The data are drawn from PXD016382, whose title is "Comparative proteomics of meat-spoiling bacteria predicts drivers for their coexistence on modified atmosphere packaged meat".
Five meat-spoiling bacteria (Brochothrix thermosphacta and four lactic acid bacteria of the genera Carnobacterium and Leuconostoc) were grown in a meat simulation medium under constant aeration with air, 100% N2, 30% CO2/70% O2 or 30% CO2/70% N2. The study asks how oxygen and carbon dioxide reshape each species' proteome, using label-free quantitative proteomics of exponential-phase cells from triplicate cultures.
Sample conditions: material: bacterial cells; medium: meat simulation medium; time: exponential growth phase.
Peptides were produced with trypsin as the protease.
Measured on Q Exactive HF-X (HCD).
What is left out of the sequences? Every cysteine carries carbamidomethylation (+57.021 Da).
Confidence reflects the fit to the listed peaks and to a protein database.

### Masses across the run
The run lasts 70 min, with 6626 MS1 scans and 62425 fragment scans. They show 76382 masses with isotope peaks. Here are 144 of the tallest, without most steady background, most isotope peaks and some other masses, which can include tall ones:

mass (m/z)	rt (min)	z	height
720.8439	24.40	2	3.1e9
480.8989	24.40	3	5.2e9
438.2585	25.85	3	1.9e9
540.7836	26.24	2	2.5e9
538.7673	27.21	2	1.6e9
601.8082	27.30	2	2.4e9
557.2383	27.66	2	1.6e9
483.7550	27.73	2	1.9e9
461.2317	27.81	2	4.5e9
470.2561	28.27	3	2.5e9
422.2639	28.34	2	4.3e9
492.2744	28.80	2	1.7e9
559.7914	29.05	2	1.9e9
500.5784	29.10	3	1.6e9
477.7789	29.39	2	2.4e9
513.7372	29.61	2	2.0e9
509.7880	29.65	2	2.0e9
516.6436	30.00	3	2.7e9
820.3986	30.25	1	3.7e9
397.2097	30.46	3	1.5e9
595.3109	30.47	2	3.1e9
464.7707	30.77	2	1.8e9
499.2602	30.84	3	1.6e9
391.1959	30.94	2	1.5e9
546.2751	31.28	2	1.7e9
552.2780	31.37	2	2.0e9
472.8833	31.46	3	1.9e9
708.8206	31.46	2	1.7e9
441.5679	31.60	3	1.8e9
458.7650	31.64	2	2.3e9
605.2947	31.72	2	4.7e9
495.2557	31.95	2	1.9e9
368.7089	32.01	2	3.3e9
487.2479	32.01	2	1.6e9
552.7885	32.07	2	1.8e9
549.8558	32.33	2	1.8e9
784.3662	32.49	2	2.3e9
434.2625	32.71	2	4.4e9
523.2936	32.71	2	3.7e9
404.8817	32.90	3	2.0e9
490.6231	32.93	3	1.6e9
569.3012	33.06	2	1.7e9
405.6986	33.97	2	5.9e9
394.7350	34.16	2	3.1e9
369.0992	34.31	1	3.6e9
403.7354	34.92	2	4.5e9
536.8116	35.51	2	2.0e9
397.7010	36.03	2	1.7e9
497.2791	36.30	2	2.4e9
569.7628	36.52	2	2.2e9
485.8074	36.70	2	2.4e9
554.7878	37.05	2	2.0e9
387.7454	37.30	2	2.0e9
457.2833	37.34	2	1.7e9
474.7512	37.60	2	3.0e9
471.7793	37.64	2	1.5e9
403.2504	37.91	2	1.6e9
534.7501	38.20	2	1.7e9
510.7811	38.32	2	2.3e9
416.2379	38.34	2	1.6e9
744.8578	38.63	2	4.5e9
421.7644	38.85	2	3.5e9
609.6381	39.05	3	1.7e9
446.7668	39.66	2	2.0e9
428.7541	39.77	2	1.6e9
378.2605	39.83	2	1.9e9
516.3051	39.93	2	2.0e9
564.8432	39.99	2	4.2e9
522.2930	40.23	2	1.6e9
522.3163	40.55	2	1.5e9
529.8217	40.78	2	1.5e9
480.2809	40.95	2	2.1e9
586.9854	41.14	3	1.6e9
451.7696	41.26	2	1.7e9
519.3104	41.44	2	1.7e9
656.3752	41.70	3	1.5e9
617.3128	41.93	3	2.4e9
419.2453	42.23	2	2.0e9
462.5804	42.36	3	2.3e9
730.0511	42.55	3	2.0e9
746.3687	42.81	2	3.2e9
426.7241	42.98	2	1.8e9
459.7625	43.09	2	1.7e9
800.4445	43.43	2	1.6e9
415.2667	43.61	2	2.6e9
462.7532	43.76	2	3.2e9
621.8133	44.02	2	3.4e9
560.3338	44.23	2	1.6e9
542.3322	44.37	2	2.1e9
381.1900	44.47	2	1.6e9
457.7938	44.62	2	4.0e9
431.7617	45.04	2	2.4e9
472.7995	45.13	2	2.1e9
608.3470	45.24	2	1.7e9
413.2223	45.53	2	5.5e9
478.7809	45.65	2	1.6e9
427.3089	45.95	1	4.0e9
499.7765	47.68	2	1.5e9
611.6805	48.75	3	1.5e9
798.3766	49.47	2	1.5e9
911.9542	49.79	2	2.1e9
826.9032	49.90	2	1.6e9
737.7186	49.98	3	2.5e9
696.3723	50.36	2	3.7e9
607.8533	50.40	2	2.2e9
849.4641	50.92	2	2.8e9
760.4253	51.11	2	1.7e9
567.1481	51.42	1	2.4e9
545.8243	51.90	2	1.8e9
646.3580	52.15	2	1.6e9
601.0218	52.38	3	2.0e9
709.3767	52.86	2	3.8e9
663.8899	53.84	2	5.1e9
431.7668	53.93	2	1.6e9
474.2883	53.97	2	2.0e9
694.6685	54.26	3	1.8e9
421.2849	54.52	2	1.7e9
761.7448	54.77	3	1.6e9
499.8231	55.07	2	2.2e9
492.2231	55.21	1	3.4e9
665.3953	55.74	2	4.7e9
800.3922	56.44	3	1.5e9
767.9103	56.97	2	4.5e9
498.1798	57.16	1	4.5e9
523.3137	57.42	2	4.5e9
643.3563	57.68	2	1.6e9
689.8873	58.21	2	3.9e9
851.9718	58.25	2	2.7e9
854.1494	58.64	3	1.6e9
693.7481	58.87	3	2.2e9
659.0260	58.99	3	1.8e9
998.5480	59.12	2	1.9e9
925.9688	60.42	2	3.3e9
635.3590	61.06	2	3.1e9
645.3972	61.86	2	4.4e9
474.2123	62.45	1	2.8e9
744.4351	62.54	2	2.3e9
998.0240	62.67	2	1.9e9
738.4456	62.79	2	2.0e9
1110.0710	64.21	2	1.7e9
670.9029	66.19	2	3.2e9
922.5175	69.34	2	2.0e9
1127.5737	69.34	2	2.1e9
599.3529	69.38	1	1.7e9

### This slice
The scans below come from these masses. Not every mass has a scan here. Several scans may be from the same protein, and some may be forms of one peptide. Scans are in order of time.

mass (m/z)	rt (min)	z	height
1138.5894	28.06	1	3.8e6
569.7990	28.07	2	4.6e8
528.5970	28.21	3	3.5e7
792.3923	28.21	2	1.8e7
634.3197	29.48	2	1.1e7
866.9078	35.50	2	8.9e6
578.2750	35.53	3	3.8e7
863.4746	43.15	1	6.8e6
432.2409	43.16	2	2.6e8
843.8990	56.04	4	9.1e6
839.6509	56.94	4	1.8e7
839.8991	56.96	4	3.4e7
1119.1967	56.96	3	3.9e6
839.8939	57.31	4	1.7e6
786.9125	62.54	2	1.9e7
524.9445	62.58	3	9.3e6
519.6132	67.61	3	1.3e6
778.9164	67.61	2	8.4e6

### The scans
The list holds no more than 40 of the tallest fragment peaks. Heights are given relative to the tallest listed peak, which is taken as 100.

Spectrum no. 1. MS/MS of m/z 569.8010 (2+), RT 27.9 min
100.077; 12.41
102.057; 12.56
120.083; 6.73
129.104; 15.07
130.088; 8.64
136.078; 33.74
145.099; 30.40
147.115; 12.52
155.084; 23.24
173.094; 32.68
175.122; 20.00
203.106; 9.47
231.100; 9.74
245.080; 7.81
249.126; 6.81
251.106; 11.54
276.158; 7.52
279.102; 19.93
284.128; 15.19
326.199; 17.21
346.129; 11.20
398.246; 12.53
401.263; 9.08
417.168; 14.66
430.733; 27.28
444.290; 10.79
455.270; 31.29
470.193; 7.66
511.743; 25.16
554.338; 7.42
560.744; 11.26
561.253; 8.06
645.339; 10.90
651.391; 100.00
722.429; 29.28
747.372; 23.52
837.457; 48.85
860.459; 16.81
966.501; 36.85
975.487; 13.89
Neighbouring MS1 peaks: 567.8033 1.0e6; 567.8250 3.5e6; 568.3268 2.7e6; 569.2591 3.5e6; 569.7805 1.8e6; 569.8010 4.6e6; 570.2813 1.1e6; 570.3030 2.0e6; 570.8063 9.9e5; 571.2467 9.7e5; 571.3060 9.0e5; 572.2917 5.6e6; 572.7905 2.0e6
Potential peptides:
#1 ATEDAPVGPGPK - 0.99
Protein: Dipeptidase PepV (pepV, A0AAW9K5N3)
Peak annotations:
651.391	y7
837.457	y9
966.501	y10
173.094	b2
455.270	y5
145.099	a2
722.429	y8
155.084	b2-H2O
326.199	y7++
284.128	b3-H2O
129.104	y1-H2O
417.168	b4
102.057	Imm-E
398.246	y4
147.115	y1
346.129	int(TED)
231.100	int(TE)
203.106	int(TE-CO)
130.088	y1-NH3
245.080	int(ED)
470.193	b5-H2O
554.338	y6

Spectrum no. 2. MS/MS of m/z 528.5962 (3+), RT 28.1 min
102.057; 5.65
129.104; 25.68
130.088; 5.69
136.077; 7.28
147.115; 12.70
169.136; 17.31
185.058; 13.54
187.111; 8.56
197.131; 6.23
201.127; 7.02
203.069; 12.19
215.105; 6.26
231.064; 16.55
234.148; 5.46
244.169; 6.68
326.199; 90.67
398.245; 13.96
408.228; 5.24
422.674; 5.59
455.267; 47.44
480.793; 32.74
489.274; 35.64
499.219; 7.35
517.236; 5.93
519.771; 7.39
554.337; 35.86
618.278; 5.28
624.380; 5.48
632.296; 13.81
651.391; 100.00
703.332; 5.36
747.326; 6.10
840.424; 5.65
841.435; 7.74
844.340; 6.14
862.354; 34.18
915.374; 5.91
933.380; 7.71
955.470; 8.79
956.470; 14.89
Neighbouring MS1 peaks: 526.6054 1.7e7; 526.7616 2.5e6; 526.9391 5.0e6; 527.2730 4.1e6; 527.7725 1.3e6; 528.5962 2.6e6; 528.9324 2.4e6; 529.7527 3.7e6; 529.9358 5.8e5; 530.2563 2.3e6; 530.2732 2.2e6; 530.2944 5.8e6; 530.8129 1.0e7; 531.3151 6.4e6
Against scan 1, the neutral mass is about 445.18 Da heavier. Recurring here: scan 1's y1, y4, y5, y6, y7 and y7++. Moved by the same mass: scan 1's b2 to 618.278 (b6 here), b4 to 862.354 (b8 here).
Potential peptides:
#1 DDSKATEDAPVGPGPK - 0.99
Protein: Dipeptidase PepV (pepV, A0AAW9K5N3)
Peak annotations:
651.391	y7
326.199	y7++
455.267	y5
554.337	y6
862.354	b8
129.104	y1-H2O
169.136	int(PV-CO)
231.064	b2
398.245	y4
147.115	y1
203.069	a2
499.219	b5-H2O
244.169	y2
197.131	int(PV)
844.340	b8-H2O
747.326	b7
517.236	b5
915.374	b9-H2O
130.088	y1-NH3
102.057	Imm-E
422.674	b8-H2O++
618.278	b6
408.228	int(PVGPG)

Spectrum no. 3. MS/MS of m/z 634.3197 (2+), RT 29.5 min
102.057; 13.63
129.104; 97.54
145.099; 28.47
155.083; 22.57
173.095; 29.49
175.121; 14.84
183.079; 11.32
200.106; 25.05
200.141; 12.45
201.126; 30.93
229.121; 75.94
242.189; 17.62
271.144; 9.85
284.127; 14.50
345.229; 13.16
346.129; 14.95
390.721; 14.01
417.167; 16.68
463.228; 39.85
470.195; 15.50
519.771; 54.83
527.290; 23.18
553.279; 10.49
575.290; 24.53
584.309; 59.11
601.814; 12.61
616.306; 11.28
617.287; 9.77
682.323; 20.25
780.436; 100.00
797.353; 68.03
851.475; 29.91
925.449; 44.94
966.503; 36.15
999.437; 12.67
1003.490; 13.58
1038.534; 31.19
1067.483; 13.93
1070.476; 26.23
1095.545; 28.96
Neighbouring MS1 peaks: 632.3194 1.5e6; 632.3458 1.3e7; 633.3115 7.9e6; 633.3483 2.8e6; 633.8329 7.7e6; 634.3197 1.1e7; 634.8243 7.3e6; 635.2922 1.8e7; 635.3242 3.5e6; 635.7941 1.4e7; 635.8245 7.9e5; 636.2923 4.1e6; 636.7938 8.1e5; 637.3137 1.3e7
Against scan 1, the neutral mass is about 129.04 Da heavier. Shared peaks include scan 1's b2 and b4. Shifted by that mass, divided by the ion's charge: that scan's y4 to 527.290 (y5 here), y5 to 584.309 (y6 here), y7 to 780.436 (y8 here), y7++ to 390.721 (y8++ here), y8 to 851.475 (y9 here).
Potential peptides:
#1 ATEDAPVGPGPKE - 0.99
Protein: Dipeptidase PepV (pepV, A0AAW9K5N3)
Peak annotations:
780.436	y8
584.309	y6
966.503	y10
851.475	y9
173.095	b2
1095.545	y11
145.099	a2
527.290	y5
155.083	b2-H2O
417.167	b4
470.195	b5-H2O
346.129	int(TED)
284.127	b3-H2O
390.721	y8++
102.057	Imm-E

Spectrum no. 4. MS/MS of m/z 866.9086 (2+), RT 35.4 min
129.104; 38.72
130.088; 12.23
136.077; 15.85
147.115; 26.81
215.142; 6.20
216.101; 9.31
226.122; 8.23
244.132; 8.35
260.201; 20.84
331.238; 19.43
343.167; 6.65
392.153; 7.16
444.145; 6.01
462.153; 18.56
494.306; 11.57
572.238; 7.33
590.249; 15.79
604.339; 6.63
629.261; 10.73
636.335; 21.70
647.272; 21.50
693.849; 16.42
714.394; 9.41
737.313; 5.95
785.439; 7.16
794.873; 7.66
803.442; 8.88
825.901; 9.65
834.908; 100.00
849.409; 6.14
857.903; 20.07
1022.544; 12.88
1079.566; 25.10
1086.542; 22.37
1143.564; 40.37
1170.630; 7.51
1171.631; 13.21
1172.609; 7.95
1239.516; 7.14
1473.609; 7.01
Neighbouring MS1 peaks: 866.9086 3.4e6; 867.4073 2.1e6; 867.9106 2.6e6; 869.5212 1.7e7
Potential peptides:
#1 GSSDDKGPGM[Oxidation]AGYYALK - 0.99
Protein: Dipeptidase PepV (pepV, A0AAW9K5N3)
Peak annotations:
834.908	precursor-CH4SO++
1143.564	y11
129.104	y1-H2O
147.115	y1
1079.566	y11-CH4SO
1086.542	y10
636.335	y12++
647.272	b7
260.201	y2
857.903	precursor-H2O++
331.238	y3
462.153	b5
693.849	y13++
136.077	Imm-Y
590.249	b6
1022.544	y10-CH4SO
130.088	y1-NH3
494.306	y4
629.261	b7-H2O
714.394	y6
244.132	int(DK)
794.873	y15++
572.238	b6-H2O
1239.516	b13
1473.609	b15
604.339	y12-CH4SO++
444.145	b5-H2O
737.313	b15++

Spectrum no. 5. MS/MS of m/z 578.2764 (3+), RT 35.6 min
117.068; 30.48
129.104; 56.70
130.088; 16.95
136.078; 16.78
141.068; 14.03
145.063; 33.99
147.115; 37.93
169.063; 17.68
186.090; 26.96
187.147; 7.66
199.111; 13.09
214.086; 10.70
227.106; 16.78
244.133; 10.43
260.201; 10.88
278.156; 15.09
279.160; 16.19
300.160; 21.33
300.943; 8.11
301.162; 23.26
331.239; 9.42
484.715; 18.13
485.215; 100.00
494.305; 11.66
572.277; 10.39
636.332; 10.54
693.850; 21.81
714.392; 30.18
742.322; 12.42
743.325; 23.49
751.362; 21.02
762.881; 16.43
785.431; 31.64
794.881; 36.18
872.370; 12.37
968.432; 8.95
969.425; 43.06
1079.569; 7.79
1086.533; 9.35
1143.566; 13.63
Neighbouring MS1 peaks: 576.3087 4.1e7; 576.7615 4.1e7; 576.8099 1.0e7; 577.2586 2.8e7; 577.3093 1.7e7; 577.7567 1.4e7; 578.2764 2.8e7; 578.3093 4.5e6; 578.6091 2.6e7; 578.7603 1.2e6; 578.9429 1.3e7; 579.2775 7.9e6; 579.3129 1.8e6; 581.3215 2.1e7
Same neutral mass as scan 4, at another charge and at about the same time. Recurring here: that scan's y2, y3, y4, y6, y11, y12++, y13++ and y15++.
Potential peptides:
#1 GSSDDKGPGM[Oxidation]AGYYALK - 0.99
Protein: Dipeptidase PepV (pepV, A0AAW9K5N3)
Peak annotations:
129.104	y1-H2O
147.115	y1
794.881	y15++
145.063	b2
785.431	y7
117.068	a2
714.392	y6
693.850	y13++
751.362	y14++
130.088	y1-NH3
136.078	Imm-Y
762.881	y15-CH4SO++
1143.566	y11
494.305	y4
260.201	y2
214.086	b3-H2O
636.332	y12++
244.133	int(DK)
331.239	y3
1079.569	y11-CH4SO

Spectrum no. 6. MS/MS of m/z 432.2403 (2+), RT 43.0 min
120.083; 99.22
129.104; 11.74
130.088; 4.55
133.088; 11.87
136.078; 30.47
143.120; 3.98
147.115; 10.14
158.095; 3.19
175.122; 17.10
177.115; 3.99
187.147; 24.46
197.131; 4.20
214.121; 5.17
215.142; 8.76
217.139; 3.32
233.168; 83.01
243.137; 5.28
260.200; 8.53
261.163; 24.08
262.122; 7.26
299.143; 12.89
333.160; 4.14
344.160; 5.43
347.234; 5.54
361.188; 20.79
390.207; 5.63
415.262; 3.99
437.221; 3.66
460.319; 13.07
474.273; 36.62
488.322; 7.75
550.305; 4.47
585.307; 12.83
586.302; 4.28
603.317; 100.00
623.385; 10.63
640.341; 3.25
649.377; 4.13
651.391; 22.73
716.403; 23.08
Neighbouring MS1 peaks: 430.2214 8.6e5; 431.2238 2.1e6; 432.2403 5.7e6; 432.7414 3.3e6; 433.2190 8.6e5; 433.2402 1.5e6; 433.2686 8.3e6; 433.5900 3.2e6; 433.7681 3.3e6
Potential peptides:
#1 FLEIGER - 0.99
Protein: Dipeptidase PepV (pepV, A0AAW9K5N3)
Peak annotations:
603.317	y5
120.083	Imm-F
233.168	a2
474.273	y4
261.163	b2
716.403	y6
361.188	y3
175.122	y1
585.307	y5-H2O
215.142	int(LE-CO)
390.207	b3
344.160	y3-NH3
243.137	int(LE)
158.095	y1-NH3

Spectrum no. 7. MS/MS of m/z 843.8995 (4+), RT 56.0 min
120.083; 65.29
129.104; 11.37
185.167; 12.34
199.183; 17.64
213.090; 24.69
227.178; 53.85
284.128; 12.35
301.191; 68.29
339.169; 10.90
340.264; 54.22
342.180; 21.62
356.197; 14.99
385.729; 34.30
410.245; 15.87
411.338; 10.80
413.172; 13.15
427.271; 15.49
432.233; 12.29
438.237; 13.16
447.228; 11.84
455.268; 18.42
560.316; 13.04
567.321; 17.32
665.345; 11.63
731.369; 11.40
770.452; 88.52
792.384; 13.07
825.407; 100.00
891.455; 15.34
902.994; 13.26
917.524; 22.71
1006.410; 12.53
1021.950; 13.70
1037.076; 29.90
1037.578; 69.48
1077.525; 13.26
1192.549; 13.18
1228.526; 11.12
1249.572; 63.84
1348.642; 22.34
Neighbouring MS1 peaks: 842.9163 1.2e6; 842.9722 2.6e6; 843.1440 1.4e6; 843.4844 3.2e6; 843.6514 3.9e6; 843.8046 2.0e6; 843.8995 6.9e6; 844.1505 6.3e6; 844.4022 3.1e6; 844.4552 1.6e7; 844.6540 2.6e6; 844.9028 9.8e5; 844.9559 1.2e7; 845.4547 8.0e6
Potential peptides:
#1 CM[Oxidation]DHYLAVEEKPDFGFSPDAEFPIINGEK isolated at M+1 - 0.60
#2 something else - 0.40
Protein: Dipeptidase PepV (pepV, A0AAW9K5N3), if the peptide is right
Peak annotations:
770.452	y7
120.083	Imm-F
385.729	y7++
917.524	y8
1021.950	b17++
413.172	int(PDAE)
560.316	y5
284.128	int(PDA)
447.228	y4
665.345	y12++
129.104	y1-H2O

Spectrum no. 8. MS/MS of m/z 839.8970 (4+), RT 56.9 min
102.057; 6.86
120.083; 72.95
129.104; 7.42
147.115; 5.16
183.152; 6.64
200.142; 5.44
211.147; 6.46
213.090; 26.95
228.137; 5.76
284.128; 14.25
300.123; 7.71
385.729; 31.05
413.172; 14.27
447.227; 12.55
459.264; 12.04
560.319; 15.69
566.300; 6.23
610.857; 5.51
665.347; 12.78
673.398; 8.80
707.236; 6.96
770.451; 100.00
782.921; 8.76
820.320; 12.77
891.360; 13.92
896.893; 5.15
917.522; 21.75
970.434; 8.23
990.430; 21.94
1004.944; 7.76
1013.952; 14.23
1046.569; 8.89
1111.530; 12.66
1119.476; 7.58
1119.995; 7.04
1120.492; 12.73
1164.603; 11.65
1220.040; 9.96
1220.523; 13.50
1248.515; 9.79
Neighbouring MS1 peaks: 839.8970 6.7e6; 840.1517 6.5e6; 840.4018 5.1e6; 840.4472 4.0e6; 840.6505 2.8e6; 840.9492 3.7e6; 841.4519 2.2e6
Potential peptides:
#1 CMDHYLAVEEKPDFGFSPDAEFPIINGEK isolated at M+1 - 0.99
Protein: Dipeptidase PepV (pepV, A0AAW9K5N3)
Peak annotations:
770.451	y7
120.083	Imm-F
385.729	y7++
213.090	int(PD)
990.430	b8
917.522	y8
413.172	int(PDAE)
284.128	int(PDA)
1013.952	b17++
891.360	b7
1220.523	a10
665.347	y12++
820.320	b6
1120.492	b19++ isotope
447.227	y4
459.264	y8++
1220.040	b21++
1248.515	b10
1046.569	y9
673.398	y6
970.434	b16++
1004.944	b17-H2O++
300.123	int(SPD)
1119.476	b9
129.104	y1-H2O
1119.995	b19++
707.236	b5
102.057	Imm-E
183.152	int(PI-CO)
211.147	int(PI)
228.137	int(IN)
200.142	int(IN-CO)
147.115	y1
896.893	b15++

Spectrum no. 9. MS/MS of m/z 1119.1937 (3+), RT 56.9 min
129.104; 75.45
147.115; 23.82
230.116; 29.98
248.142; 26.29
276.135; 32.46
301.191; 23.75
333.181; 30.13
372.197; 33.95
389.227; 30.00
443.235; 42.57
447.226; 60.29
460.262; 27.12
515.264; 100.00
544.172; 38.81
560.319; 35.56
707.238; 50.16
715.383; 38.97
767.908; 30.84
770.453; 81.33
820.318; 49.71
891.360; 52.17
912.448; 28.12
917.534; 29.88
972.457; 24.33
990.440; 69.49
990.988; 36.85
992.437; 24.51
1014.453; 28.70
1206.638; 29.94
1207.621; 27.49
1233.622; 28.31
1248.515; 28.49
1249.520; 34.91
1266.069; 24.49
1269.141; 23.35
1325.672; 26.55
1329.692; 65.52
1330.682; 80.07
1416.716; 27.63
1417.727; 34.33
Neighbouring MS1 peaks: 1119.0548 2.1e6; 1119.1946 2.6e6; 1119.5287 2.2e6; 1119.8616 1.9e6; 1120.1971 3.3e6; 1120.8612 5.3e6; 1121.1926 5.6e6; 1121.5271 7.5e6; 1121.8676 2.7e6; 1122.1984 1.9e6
Potential peptides:
#1 CMDHYLAVEEKPDFGFSPDAEFPIINGEK - 0.90
Protein: Dipeptidase PepV (pepV, A0AAW9K5N3)
Peak annotations:
770.453	y7
129.104	y1-H2O
990.440	b8
1329.692	y12
447.226	y4
891.360	b7
707.238	b5
820.318	b6
544.172	b4
560.319	y5
1249.520	b10 isotope
1417.727	y13 isotope
333.181	y3
917.534	y8
1248.515	b10
1416.716	y13
147.115	y1

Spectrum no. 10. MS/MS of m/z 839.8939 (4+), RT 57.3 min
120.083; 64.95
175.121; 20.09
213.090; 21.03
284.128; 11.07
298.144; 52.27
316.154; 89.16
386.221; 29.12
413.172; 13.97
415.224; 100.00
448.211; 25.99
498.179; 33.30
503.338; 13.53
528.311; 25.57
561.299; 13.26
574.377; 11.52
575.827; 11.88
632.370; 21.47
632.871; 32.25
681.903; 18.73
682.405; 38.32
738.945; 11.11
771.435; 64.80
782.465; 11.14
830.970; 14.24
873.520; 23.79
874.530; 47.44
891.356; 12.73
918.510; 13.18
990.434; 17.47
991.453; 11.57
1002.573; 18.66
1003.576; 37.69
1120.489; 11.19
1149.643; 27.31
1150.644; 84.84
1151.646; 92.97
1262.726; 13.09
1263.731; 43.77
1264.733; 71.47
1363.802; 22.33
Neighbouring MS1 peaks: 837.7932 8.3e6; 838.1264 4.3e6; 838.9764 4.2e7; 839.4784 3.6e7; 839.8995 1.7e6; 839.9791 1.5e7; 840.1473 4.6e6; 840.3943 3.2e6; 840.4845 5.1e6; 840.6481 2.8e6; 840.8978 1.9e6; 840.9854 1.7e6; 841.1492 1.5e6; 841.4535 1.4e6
Potential peptides:
#1 CMDHYLAVEEKPDFGFSPDAEFPIIN[Deamidated]GEK - 0.40
#2 something else - 0.60
Protein: Dipeptidase PepV (pepV, A0AAW9K5N3), if the peptide is right
Peak annotations:
316.154	y3-NH3
120.083	Imm-F
771.435	y7
386.221	y7++
448.211	y4
990.434	b8
413.172	int(PDAE)
561.299	y5
918.510	y8
891.356	b7
284.128	int(PDA)

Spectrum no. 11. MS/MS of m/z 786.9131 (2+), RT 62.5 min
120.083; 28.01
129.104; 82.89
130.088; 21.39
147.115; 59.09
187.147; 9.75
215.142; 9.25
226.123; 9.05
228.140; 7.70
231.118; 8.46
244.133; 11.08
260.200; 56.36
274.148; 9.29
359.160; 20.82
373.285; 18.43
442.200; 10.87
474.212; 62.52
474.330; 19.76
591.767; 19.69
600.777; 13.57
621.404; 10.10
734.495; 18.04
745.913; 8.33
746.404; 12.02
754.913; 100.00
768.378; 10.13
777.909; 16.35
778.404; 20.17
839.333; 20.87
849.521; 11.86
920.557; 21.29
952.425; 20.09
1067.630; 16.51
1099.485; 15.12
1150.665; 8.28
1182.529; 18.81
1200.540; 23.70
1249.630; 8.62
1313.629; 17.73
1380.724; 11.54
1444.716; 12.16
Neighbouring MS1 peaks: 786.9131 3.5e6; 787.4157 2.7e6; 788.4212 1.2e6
Potential peptides:
#1 KDDM[Oxidation]FADLFTLLK - 0.99
Protein: Dipeptidase PepV (pepV, A0AAW9K5N3)
Peak annotations:
754.913	precursor-CH4SO++
129.104	y1-H2O
147.115	y1
260.200	y2
120.083	Imm-F
1200.540	b10
130.088	y1-NH3
920.557	y8
839.333	b7
359.160	b3
778.404	precursor-NH3++
952.425	b8
474.330	y4
591.767	b10-H2O++
1182.529	b10-H2O
373.285	y3
734.495	y6
1313.629	b11
1067.630	y9
777.909	precursor-H2O++
1099.485	b9
600.777	b10++
1444.716	y12
849.521	y7
1380.724	y12-CH4SO
244.133	b2
442.200	b4-CH4SO
621.404	y5
187.147	int(TL-CO)
215.142	int(TL)
226.123	b2-H2O
1249.630	b11-CH4SO
1150.665	y10-CH4SO

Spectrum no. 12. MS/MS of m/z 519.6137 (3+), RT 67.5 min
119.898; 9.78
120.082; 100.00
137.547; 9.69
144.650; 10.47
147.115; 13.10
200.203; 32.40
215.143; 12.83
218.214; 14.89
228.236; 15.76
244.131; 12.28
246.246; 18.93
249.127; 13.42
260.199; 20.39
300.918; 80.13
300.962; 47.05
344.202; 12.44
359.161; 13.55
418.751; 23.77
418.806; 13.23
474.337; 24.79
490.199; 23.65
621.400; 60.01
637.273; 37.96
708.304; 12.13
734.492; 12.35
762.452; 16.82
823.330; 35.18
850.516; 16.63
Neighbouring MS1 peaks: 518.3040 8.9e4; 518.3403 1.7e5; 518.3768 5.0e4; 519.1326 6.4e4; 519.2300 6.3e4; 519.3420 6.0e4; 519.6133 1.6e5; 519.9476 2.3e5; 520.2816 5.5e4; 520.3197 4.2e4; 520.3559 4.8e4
Relative to scan 11, this peptide measures about 15.99 Da lighter. Recurring here: scan 11's b2, b3, y1, y2, y4, y5 and y6. Moved by the same mass: scan 11's b7 to 823.330.
Potential peptides:
#1 KDDMFADLFTLLK - 0.99
Protein: Dipeptidase PepV (pepV, A0AAW9K5N3)
Peak annotations:
120.082	Imm-F
621.400	y5
637.273	b5
823.330	b7
474.337	y4
490.199	b4
260.199	y2
359.161	b3
249.127	int(FT)
147.115	y1
215.143	int(TL)
734.492	y6
244.131	b2
708.304	b6

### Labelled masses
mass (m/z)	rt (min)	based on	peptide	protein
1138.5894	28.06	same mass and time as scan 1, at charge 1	ATEDAPVGPGPK	pepV
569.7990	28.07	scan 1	ATEDAPVGPGPK	pepV
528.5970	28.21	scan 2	DDSKATEDAPVGPGPK	pepV
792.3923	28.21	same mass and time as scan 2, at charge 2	DDSKATEDAPVGPGPK	pepV
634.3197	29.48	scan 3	ATEDAPVGPGPKE	pepV
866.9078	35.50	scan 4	GSSDDKGPGM[Oxidation]AGYYALK	pepV
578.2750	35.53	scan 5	GSSDDKGPGM[Oxidation]AGYYALK	pepV
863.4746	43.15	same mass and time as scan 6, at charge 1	FLEIGER	pepV
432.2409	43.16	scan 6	FLEIGER	pepV
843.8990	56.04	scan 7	CM[Oxidation]DHYLAVEEKPDFGFSPDAEFPIINGEK isolated at M+1 (uncertain)	pepV, if the peptide is right
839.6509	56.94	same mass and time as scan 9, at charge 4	CMDHYLAVEEKPDFGFSPDAEFPIINGEK	pepV
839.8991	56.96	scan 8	CMDHYLAVEEKPDFGFSPDAEFPIINGEK isolated at M+1	pepV
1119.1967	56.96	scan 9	CMDHYLAVEEKPDFGFSPDAEFPIINGEK	pepV
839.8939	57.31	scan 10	CMDHYLAVEEKPDFGFSPDAEFPIIN[Deamidated]GEK (only a guess)	pepV, if the peptide is right
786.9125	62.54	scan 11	KDDM[Oxidation]FADLFTLLK	pepV
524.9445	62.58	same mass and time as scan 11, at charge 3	KDDM[Oxidation]FADLFTLLK	pepV
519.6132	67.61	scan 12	KDDMFADLFTLLK	pepV
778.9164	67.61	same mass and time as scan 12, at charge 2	KDDMFADLFTLLK	pepV

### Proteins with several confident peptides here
- Scans 1, 2, 3, 4, 5, 6, 8, 9, 11 and 12: 7 peptides of Dipeptidase PepV (pepV, A0AAW9K5N3). These scans cover residues 13-25, 31-47, 52-58, 115-131 and 158-186 of its 466 residues. Scans 7 and 10 may belong here too.